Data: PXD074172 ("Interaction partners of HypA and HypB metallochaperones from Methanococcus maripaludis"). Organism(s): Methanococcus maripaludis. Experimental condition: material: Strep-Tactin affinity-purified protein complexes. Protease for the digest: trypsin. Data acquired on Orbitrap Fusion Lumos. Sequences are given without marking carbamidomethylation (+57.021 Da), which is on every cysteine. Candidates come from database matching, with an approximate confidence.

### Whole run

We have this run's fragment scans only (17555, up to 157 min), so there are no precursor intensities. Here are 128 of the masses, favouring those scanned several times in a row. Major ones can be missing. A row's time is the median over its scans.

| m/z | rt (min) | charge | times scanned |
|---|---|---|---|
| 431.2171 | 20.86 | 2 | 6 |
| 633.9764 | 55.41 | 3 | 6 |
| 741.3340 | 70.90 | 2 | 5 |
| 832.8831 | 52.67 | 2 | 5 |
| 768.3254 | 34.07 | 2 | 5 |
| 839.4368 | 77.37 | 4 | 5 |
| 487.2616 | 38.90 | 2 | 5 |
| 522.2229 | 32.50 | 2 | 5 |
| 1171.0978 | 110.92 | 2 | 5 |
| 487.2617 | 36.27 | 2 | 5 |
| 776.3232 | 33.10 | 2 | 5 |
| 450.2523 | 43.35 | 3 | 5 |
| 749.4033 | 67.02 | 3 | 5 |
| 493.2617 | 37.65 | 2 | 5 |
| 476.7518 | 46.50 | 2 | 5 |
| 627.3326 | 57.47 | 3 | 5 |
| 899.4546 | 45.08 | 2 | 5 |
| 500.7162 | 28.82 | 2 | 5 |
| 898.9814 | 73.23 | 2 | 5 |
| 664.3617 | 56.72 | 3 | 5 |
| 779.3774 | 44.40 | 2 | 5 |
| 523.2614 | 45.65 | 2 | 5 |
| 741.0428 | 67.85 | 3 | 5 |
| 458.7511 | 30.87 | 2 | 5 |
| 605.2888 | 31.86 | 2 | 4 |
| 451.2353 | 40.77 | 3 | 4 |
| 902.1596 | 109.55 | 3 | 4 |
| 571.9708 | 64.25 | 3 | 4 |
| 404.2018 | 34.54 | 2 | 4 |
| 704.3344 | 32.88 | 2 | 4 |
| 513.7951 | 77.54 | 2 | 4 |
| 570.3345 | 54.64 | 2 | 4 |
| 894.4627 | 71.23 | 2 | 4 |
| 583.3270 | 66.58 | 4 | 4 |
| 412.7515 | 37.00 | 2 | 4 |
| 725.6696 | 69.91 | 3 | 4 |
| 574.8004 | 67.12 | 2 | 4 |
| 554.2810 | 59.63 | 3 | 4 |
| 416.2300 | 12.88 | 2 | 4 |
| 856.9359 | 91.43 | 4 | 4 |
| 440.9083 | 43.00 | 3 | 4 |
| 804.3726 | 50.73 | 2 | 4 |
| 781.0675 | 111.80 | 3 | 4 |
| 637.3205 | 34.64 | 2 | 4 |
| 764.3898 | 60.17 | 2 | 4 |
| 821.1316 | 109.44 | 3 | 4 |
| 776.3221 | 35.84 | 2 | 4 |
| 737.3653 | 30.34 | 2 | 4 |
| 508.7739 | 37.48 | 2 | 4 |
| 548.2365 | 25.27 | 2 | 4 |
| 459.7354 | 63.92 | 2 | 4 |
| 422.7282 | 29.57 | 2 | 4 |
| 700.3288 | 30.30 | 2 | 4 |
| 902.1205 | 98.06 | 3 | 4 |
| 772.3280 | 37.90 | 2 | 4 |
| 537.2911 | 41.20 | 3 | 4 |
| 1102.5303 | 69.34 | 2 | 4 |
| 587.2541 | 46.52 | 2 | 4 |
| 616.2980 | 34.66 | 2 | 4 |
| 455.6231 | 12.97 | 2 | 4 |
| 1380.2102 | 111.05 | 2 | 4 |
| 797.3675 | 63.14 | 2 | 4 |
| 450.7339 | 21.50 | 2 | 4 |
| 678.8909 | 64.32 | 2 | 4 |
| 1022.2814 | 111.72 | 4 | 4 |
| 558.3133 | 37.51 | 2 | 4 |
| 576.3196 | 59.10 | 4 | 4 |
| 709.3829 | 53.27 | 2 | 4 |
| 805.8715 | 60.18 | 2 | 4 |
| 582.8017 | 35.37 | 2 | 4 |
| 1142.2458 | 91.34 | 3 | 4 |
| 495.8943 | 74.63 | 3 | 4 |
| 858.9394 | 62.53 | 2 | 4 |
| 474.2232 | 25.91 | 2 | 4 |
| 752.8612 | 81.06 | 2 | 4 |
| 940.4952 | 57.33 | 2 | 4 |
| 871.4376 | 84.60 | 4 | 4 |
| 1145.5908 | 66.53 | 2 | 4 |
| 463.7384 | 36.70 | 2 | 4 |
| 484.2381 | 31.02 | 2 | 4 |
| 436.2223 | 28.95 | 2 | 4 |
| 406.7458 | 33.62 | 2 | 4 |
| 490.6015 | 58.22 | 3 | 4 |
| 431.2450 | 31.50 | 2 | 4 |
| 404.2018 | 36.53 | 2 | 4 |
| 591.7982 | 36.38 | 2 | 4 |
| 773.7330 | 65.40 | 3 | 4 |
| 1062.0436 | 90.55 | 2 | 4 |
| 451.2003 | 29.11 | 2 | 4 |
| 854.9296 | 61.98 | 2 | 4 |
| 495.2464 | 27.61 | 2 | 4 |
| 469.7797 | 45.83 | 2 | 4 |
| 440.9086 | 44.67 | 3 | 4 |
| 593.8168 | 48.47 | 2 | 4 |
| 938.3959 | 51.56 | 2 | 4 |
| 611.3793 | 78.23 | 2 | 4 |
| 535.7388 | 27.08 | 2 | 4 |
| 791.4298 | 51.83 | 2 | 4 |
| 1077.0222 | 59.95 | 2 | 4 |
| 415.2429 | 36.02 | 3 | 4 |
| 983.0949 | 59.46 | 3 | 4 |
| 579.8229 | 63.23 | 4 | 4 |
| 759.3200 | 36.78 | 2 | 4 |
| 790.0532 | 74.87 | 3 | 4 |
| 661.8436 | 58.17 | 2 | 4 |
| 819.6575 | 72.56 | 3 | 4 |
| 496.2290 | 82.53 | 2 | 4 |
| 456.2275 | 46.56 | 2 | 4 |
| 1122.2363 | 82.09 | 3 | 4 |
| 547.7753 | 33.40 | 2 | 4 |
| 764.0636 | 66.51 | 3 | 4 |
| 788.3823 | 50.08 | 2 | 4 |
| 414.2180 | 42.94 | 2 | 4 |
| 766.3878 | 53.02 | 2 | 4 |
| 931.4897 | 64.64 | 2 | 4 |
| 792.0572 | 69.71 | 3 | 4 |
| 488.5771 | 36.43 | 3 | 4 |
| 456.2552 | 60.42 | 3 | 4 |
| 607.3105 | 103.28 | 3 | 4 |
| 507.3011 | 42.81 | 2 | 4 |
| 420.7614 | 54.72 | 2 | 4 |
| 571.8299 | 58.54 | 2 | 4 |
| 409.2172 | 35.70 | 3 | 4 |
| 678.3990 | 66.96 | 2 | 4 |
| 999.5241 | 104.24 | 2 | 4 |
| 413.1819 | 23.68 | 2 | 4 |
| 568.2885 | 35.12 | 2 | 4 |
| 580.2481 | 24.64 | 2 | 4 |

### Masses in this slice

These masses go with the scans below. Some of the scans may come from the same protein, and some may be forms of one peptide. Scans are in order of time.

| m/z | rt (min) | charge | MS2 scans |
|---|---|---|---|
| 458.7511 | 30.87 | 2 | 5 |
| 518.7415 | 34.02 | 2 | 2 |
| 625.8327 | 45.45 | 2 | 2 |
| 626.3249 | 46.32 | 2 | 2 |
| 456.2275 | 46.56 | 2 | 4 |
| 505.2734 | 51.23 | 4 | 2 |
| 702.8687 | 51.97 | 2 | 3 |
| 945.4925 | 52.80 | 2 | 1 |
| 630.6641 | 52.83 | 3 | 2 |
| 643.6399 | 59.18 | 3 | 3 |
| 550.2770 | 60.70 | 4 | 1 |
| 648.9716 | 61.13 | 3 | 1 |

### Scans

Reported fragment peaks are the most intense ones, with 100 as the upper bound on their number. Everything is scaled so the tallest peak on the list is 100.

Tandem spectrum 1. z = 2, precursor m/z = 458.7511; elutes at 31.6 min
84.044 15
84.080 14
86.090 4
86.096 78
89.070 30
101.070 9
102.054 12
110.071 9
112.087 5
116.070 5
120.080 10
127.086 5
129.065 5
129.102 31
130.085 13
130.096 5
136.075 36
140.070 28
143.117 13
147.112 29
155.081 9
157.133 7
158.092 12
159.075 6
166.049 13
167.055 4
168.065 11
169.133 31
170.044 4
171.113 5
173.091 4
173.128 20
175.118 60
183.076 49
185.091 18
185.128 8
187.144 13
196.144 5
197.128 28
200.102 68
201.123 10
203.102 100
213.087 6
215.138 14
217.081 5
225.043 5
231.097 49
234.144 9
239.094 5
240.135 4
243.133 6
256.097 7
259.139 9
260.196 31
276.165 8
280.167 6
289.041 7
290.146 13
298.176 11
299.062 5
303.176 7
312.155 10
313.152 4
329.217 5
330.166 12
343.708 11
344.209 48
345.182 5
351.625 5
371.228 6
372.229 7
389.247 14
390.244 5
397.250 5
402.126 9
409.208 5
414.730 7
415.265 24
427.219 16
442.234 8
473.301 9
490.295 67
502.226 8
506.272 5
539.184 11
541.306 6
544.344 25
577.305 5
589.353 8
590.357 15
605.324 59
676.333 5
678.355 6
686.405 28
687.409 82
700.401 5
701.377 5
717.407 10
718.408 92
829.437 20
Interpreted peaks:
ion	m/z
a2	203.102
immonium L/I	86.096
b2	231.097
y2	260.196
y1-H2O	129.102
y1	147.112
y6	686.405
b4	427.219
immonium E-H2O	84.044
immonium K-NH3	84.080
y1-NH3	130.085
int VTE	330.166
immonium E	102.054
y6++	343.708
int PVT	298.176
int VTE-H2O	312.155
y5	589.353
b2-H2O	213.087
int PVT-H2O	280.167
y3-H2O	371.228
b4-H2O	409.208
Rank 1: TEPVTELK, 0.99
From: Transitional endoplasmic reticulum ATPase (HNP88_000152, A0A7J9P876)

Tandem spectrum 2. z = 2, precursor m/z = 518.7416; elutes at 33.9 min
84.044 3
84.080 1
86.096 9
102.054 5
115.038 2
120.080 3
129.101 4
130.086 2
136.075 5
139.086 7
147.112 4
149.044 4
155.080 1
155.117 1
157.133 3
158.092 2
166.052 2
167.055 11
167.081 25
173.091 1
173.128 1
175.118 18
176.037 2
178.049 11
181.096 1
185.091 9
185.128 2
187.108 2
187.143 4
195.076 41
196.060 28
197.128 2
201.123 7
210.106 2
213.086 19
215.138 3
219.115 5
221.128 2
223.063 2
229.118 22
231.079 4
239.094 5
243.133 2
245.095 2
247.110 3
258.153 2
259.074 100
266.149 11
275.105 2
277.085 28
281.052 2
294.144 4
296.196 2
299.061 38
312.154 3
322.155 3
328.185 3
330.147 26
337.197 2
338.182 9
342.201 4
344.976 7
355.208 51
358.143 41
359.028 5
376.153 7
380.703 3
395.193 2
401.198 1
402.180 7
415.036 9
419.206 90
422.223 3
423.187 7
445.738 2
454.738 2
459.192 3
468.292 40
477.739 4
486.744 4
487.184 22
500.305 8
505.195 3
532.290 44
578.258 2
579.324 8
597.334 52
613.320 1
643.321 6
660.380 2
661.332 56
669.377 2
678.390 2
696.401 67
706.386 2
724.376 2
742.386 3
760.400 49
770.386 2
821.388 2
Interpreted peaks:
ion	m/z
b2-H2O	259.074
y3	419.206
y6-CH4SO	696.401
y5	661.332
y5-CH4SO	597.334
y3-CH4SO	355.208
y6	760.400
y4	532.290
b3-H2O	358.143
y4-CH4SO	468.292
b2	277.085
int VE	229.118
b4-H2O	487.184
b2-CH4SO	213.086
y1	175.118
immonium L/I	86.096
y3-NH3	402.180
b3	376.153
int VE-CO	201.123
y5-H2O	643.321
a1	102.054
int M(ox)V-CO	219.115
precursor-CH4SO++	486.744
int VEL	342.201
int EL-CO	215.138
immonium E-H2O	84.044
b3-CH4SO	312.154
b4	505.195
y6-H2O	742.386
int M(ox)V	247.110
y2	322.155
y6++	380.703
y1-NH3	158.092
y2-CH4SO	258.153
int PM(ox)	245.095
int EL	243.133
y3-H2O	401.198
Rank 1: EM(ox)VELPM(ox)R, 0.99
From: Transitional endoplasmic reticulum ATPase (HNP88_000152, A0A7J9P876)

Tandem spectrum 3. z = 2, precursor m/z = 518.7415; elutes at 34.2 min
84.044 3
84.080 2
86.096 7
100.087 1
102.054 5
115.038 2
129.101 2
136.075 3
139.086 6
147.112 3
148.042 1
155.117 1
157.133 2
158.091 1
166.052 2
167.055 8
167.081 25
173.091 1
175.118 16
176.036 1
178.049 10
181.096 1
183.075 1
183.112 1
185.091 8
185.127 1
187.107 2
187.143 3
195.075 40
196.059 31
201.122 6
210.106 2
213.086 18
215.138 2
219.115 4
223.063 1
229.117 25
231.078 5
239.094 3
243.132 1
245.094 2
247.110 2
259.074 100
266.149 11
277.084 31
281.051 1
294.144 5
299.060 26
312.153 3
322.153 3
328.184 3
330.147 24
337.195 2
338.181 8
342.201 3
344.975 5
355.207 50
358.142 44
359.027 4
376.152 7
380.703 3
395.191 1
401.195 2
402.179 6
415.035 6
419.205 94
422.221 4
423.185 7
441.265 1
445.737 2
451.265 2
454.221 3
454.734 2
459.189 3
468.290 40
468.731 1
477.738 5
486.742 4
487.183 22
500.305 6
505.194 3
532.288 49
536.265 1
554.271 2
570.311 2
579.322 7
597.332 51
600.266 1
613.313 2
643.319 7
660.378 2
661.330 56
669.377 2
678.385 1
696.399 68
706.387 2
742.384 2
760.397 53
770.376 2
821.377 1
Same precursor as scan 2 and at about the same time. The peaks in common include that scan's b4, y1, y2, y3, y4, y5, y6 and y6++.
Interpreted peaks:
ion	m/z
b2-H2O	259.074
y3	419.205
y6-CH4SO	696.399
y5	661.330
y6	760.397
y5-CH4SO	597.332
y3-CH4SO	355.207
y4	532.288
b3-H2O	358.142
y4-CH4SO	468.290
b2	277.084
int VE	229.117
b4-H2O	487.183
b2-CH4SO	213.086
y1	175.118
b3	376.152
immonium L/I	86.096
y5-H2O	643.319
int VE-CO	201.122
y3-NH3	402.179
a1	102.054
int M(ox)V-CO	219.115
y7-CH4SO++	422.221
precursor-CH4SO++	486.742
int VEL	342.201
b3-CH4SO	312.153
y7++	454.221
y6++	380.703
y2	322.153
immonium E-H2O	84.044
b4	505.194
int EL-CO	215.138
int M(ox)V	247.110
y3-H2O	401.195
y6-H2O	742.384
int PM(ox)	245.094
b5-H2O	600.266
int EL	243.132
y1-NH3	158.091
Rank 1: EM(ox)VELPM(ox)R, 0.99
From: Transitional endoplasmic reticulum ATPase (HNP88_000152, A0A7J9P876)

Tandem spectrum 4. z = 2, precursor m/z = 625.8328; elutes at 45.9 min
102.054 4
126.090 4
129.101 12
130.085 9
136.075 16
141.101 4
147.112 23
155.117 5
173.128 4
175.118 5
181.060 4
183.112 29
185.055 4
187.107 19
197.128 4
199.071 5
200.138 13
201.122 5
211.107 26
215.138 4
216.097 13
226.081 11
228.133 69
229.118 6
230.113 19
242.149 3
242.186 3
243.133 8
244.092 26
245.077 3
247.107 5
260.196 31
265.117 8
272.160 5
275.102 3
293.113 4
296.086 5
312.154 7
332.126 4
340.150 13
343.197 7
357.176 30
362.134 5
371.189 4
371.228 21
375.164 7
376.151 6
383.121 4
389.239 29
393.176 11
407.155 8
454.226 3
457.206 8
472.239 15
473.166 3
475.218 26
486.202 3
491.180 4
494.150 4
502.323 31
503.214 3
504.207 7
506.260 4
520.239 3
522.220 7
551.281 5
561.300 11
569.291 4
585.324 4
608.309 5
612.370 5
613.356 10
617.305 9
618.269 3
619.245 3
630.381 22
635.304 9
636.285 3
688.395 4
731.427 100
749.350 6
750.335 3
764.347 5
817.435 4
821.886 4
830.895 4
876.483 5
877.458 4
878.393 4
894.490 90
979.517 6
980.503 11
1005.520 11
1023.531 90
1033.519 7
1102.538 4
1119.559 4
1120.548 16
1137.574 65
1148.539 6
Interpreted peaks:
ion	m/z
y6	731.427
y7	894.490
y8	1023.531
b2	228.133
y9	1137.574
y2	260.196
y4	502.323
b3	357.176
y3	389.239
b2-NH3	211.107
int NE	244.092
y1	147.112
y5	630.381
y3-H2O	371.228
int TQ	230.113
immonium Y	136.075
y9-NH3	1120.548
int TQIE	472.239
a2	200.138
b3-NH3	340.150
int NE-CO	216.097
y1-H2O	129.101
int YTQ	393.176
y8-H2O	1005.520
int NE-H2O	226.081
y5-NH3	613.356
y1-NH3	130.085
int YT	265.117
int NEY	407.155
int IE	243.133
int TQI	343.197
int YTQ-H2O	375.164
int EYTQ	522.220
b6	749.350
y7-H2O	876.483
int YT-H2O	247.107
y5-H2O	612.370
int QIE	371.189
int EY	293.113
immonium E	102.054
y9++	569.291
y7-NH3	877.458
int IE-CO	215.138
int YTQI	506.260
y9-H2O	1119.559
b4	520.239
b4-NH3	503.214
int EY-H2O	275.102
y2-H2O	242.186
int QI	242.149
Rank 1: INEYTQIELK, 0.99
From: Transitional endoplasmic reticulum ATPase (HNP88_000152, A0A7J9P876)

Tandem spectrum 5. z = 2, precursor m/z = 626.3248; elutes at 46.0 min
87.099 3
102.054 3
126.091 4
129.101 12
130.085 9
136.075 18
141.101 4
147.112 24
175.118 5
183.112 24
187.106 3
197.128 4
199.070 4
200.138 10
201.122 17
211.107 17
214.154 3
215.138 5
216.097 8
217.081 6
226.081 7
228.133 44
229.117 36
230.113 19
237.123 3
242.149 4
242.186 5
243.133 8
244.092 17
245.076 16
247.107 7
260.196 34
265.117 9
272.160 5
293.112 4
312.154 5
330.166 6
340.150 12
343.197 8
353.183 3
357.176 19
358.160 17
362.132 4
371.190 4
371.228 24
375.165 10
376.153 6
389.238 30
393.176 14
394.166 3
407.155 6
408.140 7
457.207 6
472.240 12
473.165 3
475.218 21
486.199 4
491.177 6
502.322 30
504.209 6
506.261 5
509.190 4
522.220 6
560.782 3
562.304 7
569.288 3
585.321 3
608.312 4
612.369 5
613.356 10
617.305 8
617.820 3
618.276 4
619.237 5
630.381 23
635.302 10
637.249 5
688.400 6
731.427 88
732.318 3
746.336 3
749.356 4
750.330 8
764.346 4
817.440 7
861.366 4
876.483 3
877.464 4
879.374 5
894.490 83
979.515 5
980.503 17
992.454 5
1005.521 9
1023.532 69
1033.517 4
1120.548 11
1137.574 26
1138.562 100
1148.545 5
Compared with scan 4, this peptide measures about 0.98 Da heavier. Shared peaks include that scan's y1, y2, y3, y4, y5, y6, y7 and y8. Moved by the same mass: that scan's b2 to 229.117, b3 to 358.160, b6 to 750.330, y9 to 1138.562.
Interpreted peaks:
ion	m/z
y9	1138.562
y6	731.427
y7	894.490
y8	1023.532
b2	229.117
y2	260.196
y3	389.238
y4	502.322
y3-H2O	371.228
y1	147.112
y5	630.381
int TQ	230.113
immonium Y	136.075
b2-H2O	211.107
a2	201.122
b3	358.160
int N(deam)E	245.076
int YTQ	393.176
b3-H2O	340.150
int TQIE	472.240
y1-H2O	129.101
y9-H2O	1120.548
int YTQ-H2O	375.165
y5-NH3	613.356
int YT	265.117
y8-H2O	1005.521
y1-NH3	130.085
int IE	243.133
b6	750.330
int TQI	343.197
int YT-H2O	247.107
int N(deam)EY	408.140
a3	330.166
int N(deam)E-CO	217.081
int EYTQ	522.220
y5-H2O	612.369
b8	992.454
int IE-CO	215.138
y2-H2O	242.186
int YTQI	506.261
int N(deam)EYT	509.190
int EY	293.112
y7-NH3	877.464
int QIE	371.190
int QI	242.149
y7-H2O	876.483
b6-H2O	732.318
int YT-CO	237.123
y9-H2O++	560.782
int QIE-H2O	353.183
int QI-CO	214.154
immonium E	102.054
Rank 1: IN(deam)EYTQIELK, 0.90
From: Transitional endoplasmic reticulum ATPase (HNP88_000152, A0A7J9P876)

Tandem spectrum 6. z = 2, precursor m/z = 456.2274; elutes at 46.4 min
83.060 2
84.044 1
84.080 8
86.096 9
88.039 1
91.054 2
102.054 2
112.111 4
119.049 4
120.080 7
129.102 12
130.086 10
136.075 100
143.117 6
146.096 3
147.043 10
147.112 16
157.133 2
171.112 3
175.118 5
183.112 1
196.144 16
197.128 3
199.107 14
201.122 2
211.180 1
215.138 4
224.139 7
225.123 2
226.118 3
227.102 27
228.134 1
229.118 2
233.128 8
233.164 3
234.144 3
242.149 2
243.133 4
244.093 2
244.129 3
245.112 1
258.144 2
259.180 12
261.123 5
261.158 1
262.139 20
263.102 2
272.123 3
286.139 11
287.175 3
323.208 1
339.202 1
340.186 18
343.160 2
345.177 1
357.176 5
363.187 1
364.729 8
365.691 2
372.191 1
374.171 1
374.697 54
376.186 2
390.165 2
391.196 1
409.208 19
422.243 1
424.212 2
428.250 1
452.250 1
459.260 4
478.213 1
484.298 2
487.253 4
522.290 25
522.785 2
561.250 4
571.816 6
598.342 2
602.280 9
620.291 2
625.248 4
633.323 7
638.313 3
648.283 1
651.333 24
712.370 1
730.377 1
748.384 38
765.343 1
Interpreted peaks:
ion	m/z
immonium Y	136.075
y6++	374.697
y6	748.384
int PE	227.102
y4	522.290
y5	651.333
y2	262.139
y3	409.208
int PEL	340.186
y1	147.112
int PE-CO	199.107
y1-H2O	129.102
y1-NH3	130.086
immonium L/I	86.096
int PELFD	602.280
a2	233.128
immonium K-NH3	84.080
y5-H2O	633.323
immonium F	120.080
b2	261.123
int EL-CO	215.138
int PELF	487.253
int EL	243.133
y2-H2O	244.129
int LF-CO	233.164
int FD	263.102
b3	390.165
y6-H2O++	365.691
int LFD	376.186
int EL-H2O	225.123
immonium E	102.054
y3-H2O	391.196
int LF	261.158
y6-H2O	730.377
b6	765.343
immonium E-H2O	84.044
y2-NH3	245.112
immonium D	88.039
Rank 1: YPELFDK, 0.99
From: Transitional endoplasmic reticulum ATPase (HNP88_000152, A0A7J9P876)

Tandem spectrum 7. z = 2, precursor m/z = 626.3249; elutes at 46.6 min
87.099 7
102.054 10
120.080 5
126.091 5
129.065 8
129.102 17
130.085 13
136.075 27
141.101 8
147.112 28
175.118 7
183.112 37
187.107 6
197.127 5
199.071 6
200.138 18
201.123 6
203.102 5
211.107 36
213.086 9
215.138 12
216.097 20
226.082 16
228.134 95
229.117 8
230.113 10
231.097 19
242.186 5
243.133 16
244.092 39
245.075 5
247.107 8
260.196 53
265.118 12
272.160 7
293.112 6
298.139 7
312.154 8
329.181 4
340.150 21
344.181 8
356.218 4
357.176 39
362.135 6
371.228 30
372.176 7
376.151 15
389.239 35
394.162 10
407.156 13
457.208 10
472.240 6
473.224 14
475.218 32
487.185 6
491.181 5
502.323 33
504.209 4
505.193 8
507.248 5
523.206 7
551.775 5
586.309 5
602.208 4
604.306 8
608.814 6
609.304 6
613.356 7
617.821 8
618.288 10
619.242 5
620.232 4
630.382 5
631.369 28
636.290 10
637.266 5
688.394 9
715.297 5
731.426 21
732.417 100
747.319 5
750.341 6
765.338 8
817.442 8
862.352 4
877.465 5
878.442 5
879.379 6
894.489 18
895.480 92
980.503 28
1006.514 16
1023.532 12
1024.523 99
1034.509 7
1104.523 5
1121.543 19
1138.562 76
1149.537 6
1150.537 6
Same precursor as scan 5. A modification may sit on another residue here, which would move the fragments between the two sites. The peaks in common include scan 5's b6, y1, y2, y3, y4 and y9.
Interpreted peaks:
ion	m/z
y6	732.417
y8	1024.523
b2	228.134
y7	895.480
y9	1138.562
y2	260.196
int NE	244.092
b3	357.176
b2-NH3	211.107
y3	389.239
y4	502.323
y3-H2O	371.228
y1	147.112
y5	631.369
immonium Y	136.075
b3-NH3	340.150
int NE-CO	216.097
int TQ(deam)	231.097
y9-NH3	1121.543
a2	200.138
y1-H2O	129.102
int Q(deam)I	243.133
int NE-H2O	226.082
y8-H2O	1006.514
int EYT-H2O	376.151
int TQ(deam)IE	473.224
y1-NH3	130.085
int NEY	407.156
int Q(deam)I-CO	215.138
int YT	265.118
immonium E	102.054
int EYT	394.162
int TQ(deam)-H2O	213.086
int YT-H2O	247.107
int TQ(deam)I	344.181
precursor-NH3++	617.821
int EYTQ(deam)	523.206
y5-H2O	613.356
int Q(deam)IE	372.176
b6	750.341
int EY	293.112
int TQ(deam)-CO	203.102
int YTQ(deam)I	507.248
y7-NH3	878.442
y2-H2O	242.186
y7-H2O	877.465
int IEL	356.218
a3	329.181
Rank 1: INEYTQ(deam)IELK, 0.95
From: Transitional endoplasmic reticulum ATPase (HNP88_000152, A0A7J9P876)

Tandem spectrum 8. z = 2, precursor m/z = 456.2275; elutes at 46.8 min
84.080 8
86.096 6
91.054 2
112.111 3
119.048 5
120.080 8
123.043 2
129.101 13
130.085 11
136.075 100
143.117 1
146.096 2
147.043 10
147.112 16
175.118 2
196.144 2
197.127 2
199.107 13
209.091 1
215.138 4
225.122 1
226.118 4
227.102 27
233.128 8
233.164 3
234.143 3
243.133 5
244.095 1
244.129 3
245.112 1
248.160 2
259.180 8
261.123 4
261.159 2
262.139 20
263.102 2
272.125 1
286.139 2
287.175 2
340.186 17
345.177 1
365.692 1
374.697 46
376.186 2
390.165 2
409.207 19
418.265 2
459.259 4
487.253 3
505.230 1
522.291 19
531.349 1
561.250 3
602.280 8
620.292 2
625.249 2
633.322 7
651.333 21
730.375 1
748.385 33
The same precursor as scan 6 and at about the same time. Shared peaks include that scan's b3, y1, y2, y3, y4, y5, y6 and y6++.
Interpreted peaks:
ion	m/z
immonium Y	136.075
y6++	374.697
y6	748.385
int PE	227.102
y5	651.333
y2	262.139
y3	409.207
y4	522.291
int PEL	340.186
y1	147.112
int PE-CO	199.107
y1-H2O	129.101
y1-NH3	130.085
immonium K-NH3	84.080
int PELFD	602.280
a2	233.128
immonium F	120.080
y5-H2O	633.322
immonium L/I	86.096
int EL	243.133
int EL-CO	215.138
b2	261.123
y2-H2O	244.129
int PELF	487.253
int LF-CO	233.164
int FD	263.102
b3	390.165
int LFD	376.186
int LF	261.159
y6-H2O++	365.692
int PE-H2O	209.091
y2-NH3	245.112
int EL-H2O	225.122
int ELFD	505.230
y6-H2O	730.375
Rank 1: YPELFDK, 0.99
From: Transitional endoplasmic reticulum ATPase (HNP88_000152, A0A7J9P876)

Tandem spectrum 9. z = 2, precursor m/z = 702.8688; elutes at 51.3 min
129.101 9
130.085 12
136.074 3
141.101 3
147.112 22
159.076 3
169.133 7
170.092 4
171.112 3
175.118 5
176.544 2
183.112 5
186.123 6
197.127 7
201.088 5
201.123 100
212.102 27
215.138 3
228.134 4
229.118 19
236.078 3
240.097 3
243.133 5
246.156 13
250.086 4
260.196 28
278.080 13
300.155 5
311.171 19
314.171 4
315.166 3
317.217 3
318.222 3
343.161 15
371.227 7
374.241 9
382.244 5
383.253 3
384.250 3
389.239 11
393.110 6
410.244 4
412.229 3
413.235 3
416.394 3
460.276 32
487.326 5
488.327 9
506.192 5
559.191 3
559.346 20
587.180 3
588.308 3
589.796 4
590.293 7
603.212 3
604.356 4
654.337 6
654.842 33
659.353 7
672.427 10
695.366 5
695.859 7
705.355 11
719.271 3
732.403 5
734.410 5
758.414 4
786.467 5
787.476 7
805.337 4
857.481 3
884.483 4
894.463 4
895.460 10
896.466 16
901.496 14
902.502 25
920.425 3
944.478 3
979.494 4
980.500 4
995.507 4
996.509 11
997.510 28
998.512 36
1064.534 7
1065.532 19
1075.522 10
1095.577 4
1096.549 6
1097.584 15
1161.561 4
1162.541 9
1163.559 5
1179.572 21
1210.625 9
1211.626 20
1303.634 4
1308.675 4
Interpreted peaks:
ion	m/z
y2	260.196
y1	147.112
b3	311.171
y1-NH3	130.085
y1-H2O	129.101
y4	374.241
b2	197.127
a2	169.133
y5	487.326
a4	382.244
b4	410.244
y9	995.507
y8	894.463
immonium Y	136.074
y3	317.217
Rank 1: VPNVTYEDIGGLK, 0.90
From: Transitional endoplasmic reticulum ATPase (HNP88_000152, A0A7J9P876)

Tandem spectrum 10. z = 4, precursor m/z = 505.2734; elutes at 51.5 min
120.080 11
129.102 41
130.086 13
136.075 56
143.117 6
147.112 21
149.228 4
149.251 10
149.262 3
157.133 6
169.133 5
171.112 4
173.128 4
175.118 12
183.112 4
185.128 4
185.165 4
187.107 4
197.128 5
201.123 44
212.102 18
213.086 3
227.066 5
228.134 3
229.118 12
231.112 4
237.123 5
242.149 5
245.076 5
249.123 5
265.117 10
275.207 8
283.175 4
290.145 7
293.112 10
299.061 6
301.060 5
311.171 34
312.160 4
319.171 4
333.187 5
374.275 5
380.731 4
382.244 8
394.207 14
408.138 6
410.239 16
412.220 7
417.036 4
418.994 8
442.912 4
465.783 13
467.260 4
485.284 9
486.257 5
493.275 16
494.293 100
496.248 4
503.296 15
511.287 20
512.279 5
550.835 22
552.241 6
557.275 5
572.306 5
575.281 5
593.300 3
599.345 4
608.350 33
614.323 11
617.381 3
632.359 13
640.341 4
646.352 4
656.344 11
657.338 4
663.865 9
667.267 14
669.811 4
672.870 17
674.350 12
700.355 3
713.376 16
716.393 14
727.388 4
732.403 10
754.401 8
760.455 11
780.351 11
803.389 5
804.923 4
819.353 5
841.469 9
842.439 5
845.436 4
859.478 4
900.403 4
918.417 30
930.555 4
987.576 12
Relative to scan 9, the neutral mass is about 613.34 Da heavier. The peaks in common include scan 9's b2, b3, b4 and y1. Shifted by that mass: that scan's y3 to 930.555 (y8 here), y4 to 987.576 (y9 here).
Interpreted peaks:
ion	m/z
y9++	494.293
immonium Y	136.075
int VT	201.123
y1-H2O	129.102
b3	311.171
y11++	608.350
b8	918.417
y10++	550.835
y1	147.112
b5	511.287
int PN	212.102
y12++	672.870
b4	410.239
b5-H2O	493.275
y5	632.359
y1-NH3	130.086
y8++	465.783
y9	987.576
b6	674.350
int DI	229.118
b6-H2O	656.344
y6	760.455
int YE	293.112
int TY	265.117
y12-H2O++	663.865
y9-H2O++	485.284
y13++	754.401
y2	275.207
a4	382.244
int PNVT	412.220
int YED	408.138
int IG-CO	143.117
b2	197.128
y3	374.275
int ED	245.076
int KEEV	486.257
a2	169.133
b7	803.389
int PNVTY	575.281
int ED-H2O	227.066
int TY-CO	237.123
a6	646.352
y17+++	640.341
a3	283.175
int VT-H2O	183.112
y8	930.555
y6++	380.731
y14++	804.923
b8-H2O	900.403
int VT-CO	173.128
int IG	171.112
y11-H2O++	599.345
int IGG	228.134
Rank 1: VPNVTYEDIGGLKEEVKK, 0.99
From: Transitional endoplasmic reticulum ATPase (HNP88_000152, A0A7J9P876)

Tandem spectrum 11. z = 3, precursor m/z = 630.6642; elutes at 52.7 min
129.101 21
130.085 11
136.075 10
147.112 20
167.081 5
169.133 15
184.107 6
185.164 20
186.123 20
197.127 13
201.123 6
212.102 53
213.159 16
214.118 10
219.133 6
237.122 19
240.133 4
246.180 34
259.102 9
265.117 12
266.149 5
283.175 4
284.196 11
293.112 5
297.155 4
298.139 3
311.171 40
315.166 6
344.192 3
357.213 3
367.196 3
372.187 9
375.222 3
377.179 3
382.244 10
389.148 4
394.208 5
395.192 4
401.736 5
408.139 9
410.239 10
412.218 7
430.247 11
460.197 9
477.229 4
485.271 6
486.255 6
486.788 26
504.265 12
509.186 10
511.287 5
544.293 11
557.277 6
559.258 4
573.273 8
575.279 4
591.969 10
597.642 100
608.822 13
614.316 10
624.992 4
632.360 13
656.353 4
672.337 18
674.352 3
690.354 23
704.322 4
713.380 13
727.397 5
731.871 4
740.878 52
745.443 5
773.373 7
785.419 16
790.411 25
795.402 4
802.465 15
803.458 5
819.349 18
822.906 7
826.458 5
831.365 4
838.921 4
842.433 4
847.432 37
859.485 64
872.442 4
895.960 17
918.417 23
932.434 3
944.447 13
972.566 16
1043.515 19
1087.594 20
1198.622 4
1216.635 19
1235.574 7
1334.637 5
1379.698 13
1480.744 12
Against scan 10, this peptide measures about 128.09 Da lighter. Recurring here: that scan's b2, b3, b4, b5, b6, b8 and y1. Shifted by that mass, divided by the ion's charge: scan 10's y3 to 246.180 (y2 here), y5 to 504.265 (y4 here), y6 to 632.360 (y5 here), y8 to 802.465 (y7 here), y8++ to 401.736 (y7++ here).
Interpreted peaks:
ion	m/z
y16+++	597.642
y8	859.485
int PN	212.102
y13++	740.878
b3	311.171
y15++	847.432
y2	246.180
y9++	486.788
y14++	790.411
y12++	690.354
b8	918.417
y1-H2O	129.101
y1	147.112
int NV-CO	186.123
y10	1087.594
int TY-CO	237.122
y11	1216.635
y16++	895.960
y9	972.566
a2	169.133
y7	802.465
y12	1379.698
y5	632.360
b2	197.127
y11++	608.822
int TY	265.117
y13	1480.744
y4	504.265
y8++	430.247
y1-NH3	130.085
b4	410.239
immonium Y	136.075
a4	382.244
int NV	214.118
int TYED	509.186
int YED	408.139
int PNVT	412.218
b15++	822.906
int VT	201.123
y4-H2O	486.255
int PN-CO	184.107
int NVT	315.166
y7++	401.736
y6	745.443
b5	511.287
int YE	293.112
a3	283.175
int PNVTYE	704.322
y13-H2O++	731.871
precursor-NH3+++	624.992
int NVT-H2O	297.155
y11-H2O	1198.622
y15-NH3++	838.921
int PNVTY	575.279
b16++	872.442
y3	375.222
y3-H2O	357.213
b6	674.352
Rank 1: VPNVTYEDIGGLKEEVK, 0.99
From: Transitional endoplasmic reticulum ATPase (HNP88_000152, A0A7J9P876)
Another precursor seems to contribute: IVAMEQISGNLS/2 at m/z 631.32, with b2 213.159, y2 219.133, b3 284.196, y5 477.229, b6 672.337, b7 785.419, b10 1043.515

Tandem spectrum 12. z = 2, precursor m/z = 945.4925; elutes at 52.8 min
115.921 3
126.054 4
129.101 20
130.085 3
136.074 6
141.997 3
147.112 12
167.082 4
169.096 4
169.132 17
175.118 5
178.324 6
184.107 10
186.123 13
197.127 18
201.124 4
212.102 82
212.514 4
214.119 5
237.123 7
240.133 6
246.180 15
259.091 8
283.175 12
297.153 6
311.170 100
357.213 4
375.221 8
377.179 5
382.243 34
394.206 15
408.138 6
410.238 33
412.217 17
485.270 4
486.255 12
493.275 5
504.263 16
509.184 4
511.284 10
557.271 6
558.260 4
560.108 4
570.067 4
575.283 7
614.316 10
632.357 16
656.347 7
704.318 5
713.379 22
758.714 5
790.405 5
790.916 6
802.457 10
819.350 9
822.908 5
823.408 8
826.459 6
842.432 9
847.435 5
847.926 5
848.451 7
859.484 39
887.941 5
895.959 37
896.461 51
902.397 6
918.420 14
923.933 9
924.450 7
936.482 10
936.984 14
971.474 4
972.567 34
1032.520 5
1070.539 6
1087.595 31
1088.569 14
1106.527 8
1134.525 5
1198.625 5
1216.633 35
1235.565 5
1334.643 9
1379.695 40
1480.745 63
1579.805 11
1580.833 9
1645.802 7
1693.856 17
The same neutral mass as scan 11, in a different charge state and at about the same time. The peaks in common include scan 11's y9, y10, y11, y12, y13, y14++, y15++ and y16++.
Interpreted peaks:
ion	m/z
b3	311.170
int PN	212.102
y13	1480.745
y16++ isotope	896.461
y12	1379.695
y8	859.484
y16++	895.959
y11	1216.633
a4	382.243
y9	972.567
b4	410.238
y10	1087.595
y1-H2O	129.101
b2	197.127
a2	169.132
y15	1693.856
int PNVT	412.217
y5	632.357
y4	504.263
y2	246.180
b8	918.420
precursor-NH3++	936.984
int NV-CO	186.123
y1	147.112
y4-H2O	486.255
a3	283.175
y14	1579.805
precursor-H2O++	936.482
y7	802.457
int PN-CO	184.107
b5	511.284
int EE	259.091
b15++ isotope	823.408
y3	375.221
int PNVTY	575.283
immonium Y	136.074
int YED	408.138
int NV	214.119
y14++	790.405
int PNVTYE	704.318
y11-H2O	1198.625
b15++	822.908
y15++	847.435
b5-H2O	493.275
int TYED	509.184
int VT	201.124
y3-H2O	357.213
y1-NH3	130.085
Rank 1: VPNVTYEDIGGLKEEVK, 0.99
From: Transitional endoplasmic reticulum ATPase (HNP88_000152, A0A7J9P876)

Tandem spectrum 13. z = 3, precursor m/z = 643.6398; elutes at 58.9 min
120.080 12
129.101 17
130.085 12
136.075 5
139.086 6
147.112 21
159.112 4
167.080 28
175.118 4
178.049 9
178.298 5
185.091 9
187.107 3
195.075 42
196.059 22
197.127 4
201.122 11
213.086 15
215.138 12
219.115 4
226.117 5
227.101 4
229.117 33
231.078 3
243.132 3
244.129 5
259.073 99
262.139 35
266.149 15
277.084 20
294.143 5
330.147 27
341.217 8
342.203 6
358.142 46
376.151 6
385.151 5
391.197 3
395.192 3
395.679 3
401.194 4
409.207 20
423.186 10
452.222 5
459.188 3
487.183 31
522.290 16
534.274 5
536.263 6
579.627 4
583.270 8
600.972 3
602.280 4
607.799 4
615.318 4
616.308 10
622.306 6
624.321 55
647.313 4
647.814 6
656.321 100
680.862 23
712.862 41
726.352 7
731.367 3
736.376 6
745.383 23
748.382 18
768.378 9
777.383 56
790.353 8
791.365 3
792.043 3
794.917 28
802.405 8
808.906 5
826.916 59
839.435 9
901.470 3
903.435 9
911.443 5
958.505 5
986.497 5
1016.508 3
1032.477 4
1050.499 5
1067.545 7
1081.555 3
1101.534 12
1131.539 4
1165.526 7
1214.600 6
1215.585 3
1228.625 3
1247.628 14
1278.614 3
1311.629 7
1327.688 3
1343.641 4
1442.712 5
Compared with scan 2, the neutral mass is about 892.43 Da heavier. The peaks in common include that scan's b2 and b3. Shifted by that mass, divided by the ion's charge: that scan's y1 to 1067.545 (y8 here), y3 to 1311.629 (y10 here), y6++ to 826.916 (y13++ here).
Interpreted peaks:
ion	m/z
y10++	656.321
b2-H2O	259.073
y13++	826.916
y12++	777.383
y10-CH4SO++	624.321
b3-H2O	358.142
y11++	712.862
y2	262.139
int VE	229.117
b4-H2O	487.183
y13-CH4SO++	794.917
y11-CH4SO++	680.862
y12-CH4SO++	745.383
y1	147.112
b2	277.084
y3	409.207
y6	748.382
y1-H2O	129.101
y4	522.290
b2-CH4SO	213.086
y10-CH4SO	1247.628
immonium F	120.080
int EL-CO	215.138
y1-NH3	130.085
int VE-CO	201.122
y12-H2O++	768.378
int PM(ox)RYPE	790.353
y8	1067.545
y10	1311.629
precursor-CH4SO+++	622.306
y10-H2O++ isotope	647.814
b3	376.151
int VEL	342.203
immonium Y	136.075
y2-H2O	244.129
y7	911.443
y8++	534.274
y10-H2O++	647.313
y9++	607.799
int PM(ox)R	401.194
int PE	227.101
int PELFD	602.280
int EL	243.132
y3-H2O	391.197
Rank 1: EM(ox)VELPM(ox)RYPELFDK, 0.99
From: Transitional endoplasmic reticulum ATPase (HNP88_000152, A0A7J9P876)

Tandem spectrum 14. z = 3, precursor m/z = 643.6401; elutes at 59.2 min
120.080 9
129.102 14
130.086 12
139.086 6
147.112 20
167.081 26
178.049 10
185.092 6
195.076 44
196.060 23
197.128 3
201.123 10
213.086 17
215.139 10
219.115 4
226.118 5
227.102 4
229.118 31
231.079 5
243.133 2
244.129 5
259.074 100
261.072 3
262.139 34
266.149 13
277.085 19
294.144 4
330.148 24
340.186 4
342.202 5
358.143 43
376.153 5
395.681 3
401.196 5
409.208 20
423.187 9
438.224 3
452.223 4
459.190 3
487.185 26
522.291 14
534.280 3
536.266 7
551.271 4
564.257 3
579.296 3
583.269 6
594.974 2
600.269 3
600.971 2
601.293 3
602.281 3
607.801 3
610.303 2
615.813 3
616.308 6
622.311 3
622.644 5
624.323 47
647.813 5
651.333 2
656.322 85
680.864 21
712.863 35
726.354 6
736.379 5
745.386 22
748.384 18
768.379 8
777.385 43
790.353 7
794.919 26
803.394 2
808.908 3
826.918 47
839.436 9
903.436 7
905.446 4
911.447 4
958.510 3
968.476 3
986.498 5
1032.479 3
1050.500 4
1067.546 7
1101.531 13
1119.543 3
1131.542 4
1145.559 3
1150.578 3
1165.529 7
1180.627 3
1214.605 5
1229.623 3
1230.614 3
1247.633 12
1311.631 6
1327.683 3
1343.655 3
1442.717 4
Same precursor as scan 13 and at about the same time. Shared peaks include that scan's y8, y8++, y9++, y10, y10++, y11++, y12++ and y13++.
Interpreted peaks:
ion	m/z
b2-H2O	259.074
y10++	656.322
y10-CH4SO++	624.323
y13++	826.918
y12++	777.385
b3-H2O	358.143
y11++	712.863
y2	262.139
int VE	229.118
y13-CH4SO++	794.919
b4-H2O	487.185
y12-CH4SO++	745.386
y11-CH4SO++	680.864
y3	409.208
y1	147.112
b2	277.085
y6	748.384
b2-CH4SO	213.086
y4	522.291
y1-H2O	129.102
y10-CH4SO	1247.633
y1-NH3	130.086
int EL-CO	215.139
int VE-CO	201.123
immonium F	120.080
y12-H2O++	768.379
int PM(ox)RYPE	790.353
y8	1067.546
y10	1311.631
int PM(ox)R	401.196
y2-H2O	244.129
int VEL	342.202
b3	376.153
precursor-CH4SO+++ isotope	622.644
y10-NH3++	647.813
y7	911.447
int PE	227.102
int ELP	340.186
y8++	534.280
y9++	607.801
int PM(ox)RY	564.257
int PELFD	602.281
precursor-CH4SO+++	622.311
y9-CH4SO	1150.578
b5-H2O	600.269
y5	651.333
int EL	243.133
Rank 1: EM(ox)VELPM(ox)RYPELFDK, 0.99
From: Transitional endoplasmic reticulum ATPase (HNP88_000152, A0A7J9P876)

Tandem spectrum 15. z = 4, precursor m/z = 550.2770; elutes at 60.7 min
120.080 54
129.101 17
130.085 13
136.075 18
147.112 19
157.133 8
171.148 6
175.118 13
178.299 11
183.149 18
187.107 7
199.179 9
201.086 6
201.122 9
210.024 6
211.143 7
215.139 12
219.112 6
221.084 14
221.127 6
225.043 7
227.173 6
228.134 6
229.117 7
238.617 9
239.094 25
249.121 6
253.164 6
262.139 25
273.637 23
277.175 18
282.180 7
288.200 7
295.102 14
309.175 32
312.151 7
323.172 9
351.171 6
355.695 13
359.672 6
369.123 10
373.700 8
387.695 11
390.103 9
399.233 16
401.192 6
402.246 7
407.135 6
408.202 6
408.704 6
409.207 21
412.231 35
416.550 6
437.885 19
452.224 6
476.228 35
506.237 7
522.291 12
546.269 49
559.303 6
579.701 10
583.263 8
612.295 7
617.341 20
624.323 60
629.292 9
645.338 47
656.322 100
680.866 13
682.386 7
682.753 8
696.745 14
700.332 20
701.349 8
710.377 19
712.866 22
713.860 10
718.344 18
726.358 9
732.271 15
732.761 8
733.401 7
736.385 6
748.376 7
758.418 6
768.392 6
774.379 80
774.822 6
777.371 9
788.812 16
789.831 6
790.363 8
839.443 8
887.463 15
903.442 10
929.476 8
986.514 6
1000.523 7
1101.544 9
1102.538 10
Compared with scan 14, the neutral mass is about 269.18 Da heavier. Shared peaks include scan 14's y1, y2, y3, y4, y10++ and y11++. Moved by the same mass: that scan's b2 to 546.269 (b4 here), b3 to 645.338 (b5 here).
Interpreted peaks:
ion	m/z
y10++	656.322
b6	774.379
y10-CH4SO++	624.323
immonium F	120.080
b4	546.269
b5	645.338
y2	262.139
b4++	273.637
y11++	712.866
y3	409.207
a5	617.341
y1	147.112
y10+++	437.885
b6-CH4SO	710.377
immonium Y	136.075
y1-H2O	129.101
b3	399.233
b7	887.463
y11-CH4SO++	680.866
y1-NH3	130.085
y4	522.291
b6++	387.695
b5++	323.172
b2-NH3	253.164
Rank 1: IREM(ox)VELPM(ox)RYPELFDK, 0.99
From: Transitional endoplasmic reticulum ATPase (HNP88_000152, A0A7J9P876)

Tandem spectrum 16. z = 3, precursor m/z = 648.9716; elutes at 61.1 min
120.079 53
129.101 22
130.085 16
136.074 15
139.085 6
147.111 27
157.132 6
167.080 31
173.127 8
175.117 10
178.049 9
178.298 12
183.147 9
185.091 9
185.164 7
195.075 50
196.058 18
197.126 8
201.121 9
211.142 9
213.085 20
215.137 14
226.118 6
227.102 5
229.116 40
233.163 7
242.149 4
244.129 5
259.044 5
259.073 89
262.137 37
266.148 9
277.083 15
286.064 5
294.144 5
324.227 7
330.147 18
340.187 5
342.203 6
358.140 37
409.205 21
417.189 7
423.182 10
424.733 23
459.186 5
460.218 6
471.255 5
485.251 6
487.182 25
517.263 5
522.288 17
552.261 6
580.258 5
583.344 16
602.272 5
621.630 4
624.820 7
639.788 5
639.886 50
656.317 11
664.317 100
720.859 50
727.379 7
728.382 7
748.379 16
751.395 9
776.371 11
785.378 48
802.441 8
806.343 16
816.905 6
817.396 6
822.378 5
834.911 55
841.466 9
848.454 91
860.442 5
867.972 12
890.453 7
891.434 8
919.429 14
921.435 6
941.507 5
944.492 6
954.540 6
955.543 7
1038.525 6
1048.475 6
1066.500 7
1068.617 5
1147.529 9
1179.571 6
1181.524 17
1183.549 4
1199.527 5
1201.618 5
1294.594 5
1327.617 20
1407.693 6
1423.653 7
Relative to scan 14, this peptide measures about 15.99 Da heavier. Shared peaks include scan 14's b2, y1, y2, y3, y4 and y6. Moved by the same mass, divided by the ion's charge: scan 14's y10 to 1327.617, y10++ to 664.317, y11++ to 720.859, y12++ to 785.378, y13++ to 834.911.
Interpreted peaks:
ion	m/z
y10++	664.317
b2-H2O	259.073
y13++	834.911
immonium F	120.079
y11++	720.859
y12++	785.378
int VE	229.116
y2	262.137
b3-H2O	358.140
y1	147.111
b4-H2O	487.182
y1-H2O	129.101
y3	409.205
y10	1327.617
b2-CH4SO	213.085
y4	522.288
y1-NH3	130.085
int PM(diox)RYPE	806.343
y6	748.379
b2	277.083
immonium Y	136.074
y12-H2O++	776.371
int LP	211.142
int VE-CO	201.121
int LP-CO	183.147
int PM(diox)R	417.189
int VEL	342.203
int PE	227.102
y2-H2O	244.129
Rank 1: EM(ox)VELPM(diox)RYPELFDK, 0.85
From: Transitional endoplasmic reticulum ATPase (HNP88_000152, A0A7J9P876)

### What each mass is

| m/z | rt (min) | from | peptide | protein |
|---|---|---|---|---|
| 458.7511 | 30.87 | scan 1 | TEPVTELK | Transitional endoplasmic reticulum ATPase (A0A7J9P876) |
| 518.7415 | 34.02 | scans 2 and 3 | EM(ox)VELPM(ox)R | Transitional endoplasmic reticulum ATPase (A0A7J9P876) |
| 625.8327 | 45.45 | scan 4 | INEYTQIELK | Transitional endoplasmic reticulum ATPase (A0A7J9P876) |
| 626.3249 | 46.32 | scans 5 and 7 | INEYTQ(deam)IELK | Transitional endoplasmic reticulum ATPase (A0A7J9P876) |
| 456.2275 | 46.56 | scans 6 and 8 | YPELFDK | Transitional endoplasmic reticulum ATPase (A0A7J9P876) |
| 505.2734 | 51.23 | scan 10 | VPNVTYEDIGGLKEEVKK | Transitional endoplasmic reticulum ATPase (A0A7J9P876) |
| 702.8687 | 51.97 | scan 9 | VPNVTYEDIGGLK | Transitional endoplasmic reticulum ATPase (A0A7J9P876) |
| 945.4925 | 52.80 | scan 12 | VPNVTYEDIGGLKEEVK | Transitional endoplasmic reticulum ATPase (A0A7J9P876) |
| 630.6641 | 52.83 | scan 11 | VPNVTYEDIGGLKEEVK | Transitional endoplasmic reticulum ATPase (A0A7J9P876) |
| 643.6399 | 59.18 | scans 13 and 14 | EM(ox)VELPM(ox)RYPELFDK | Transitional endoplasmic reticulum ATPase (A0A7J9P876) |
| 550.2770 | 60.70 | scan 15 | IREM(ox)VELPM(ox)RYPELFDK | Transitional endoplasmic reticulum ATPase (A0A7J9P876) |
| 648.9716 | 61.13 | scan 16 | EM(ox)VELPM(diox)RYPELFDK | Transitional endoplasmic reticulum ATPase (A0A7J9P876) |

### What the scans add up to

- Scans 1, 2, 3, 4, 5, 6, 7, 8, 9, 10, 11, 12, 13, 14, 15 and 16: 9 peptides of Transitional endoplasmic reticulum ATPase (HNP88_000152, A0A7J9P876). These scans cover residues 150-167 and 171-205 of its 788 residues.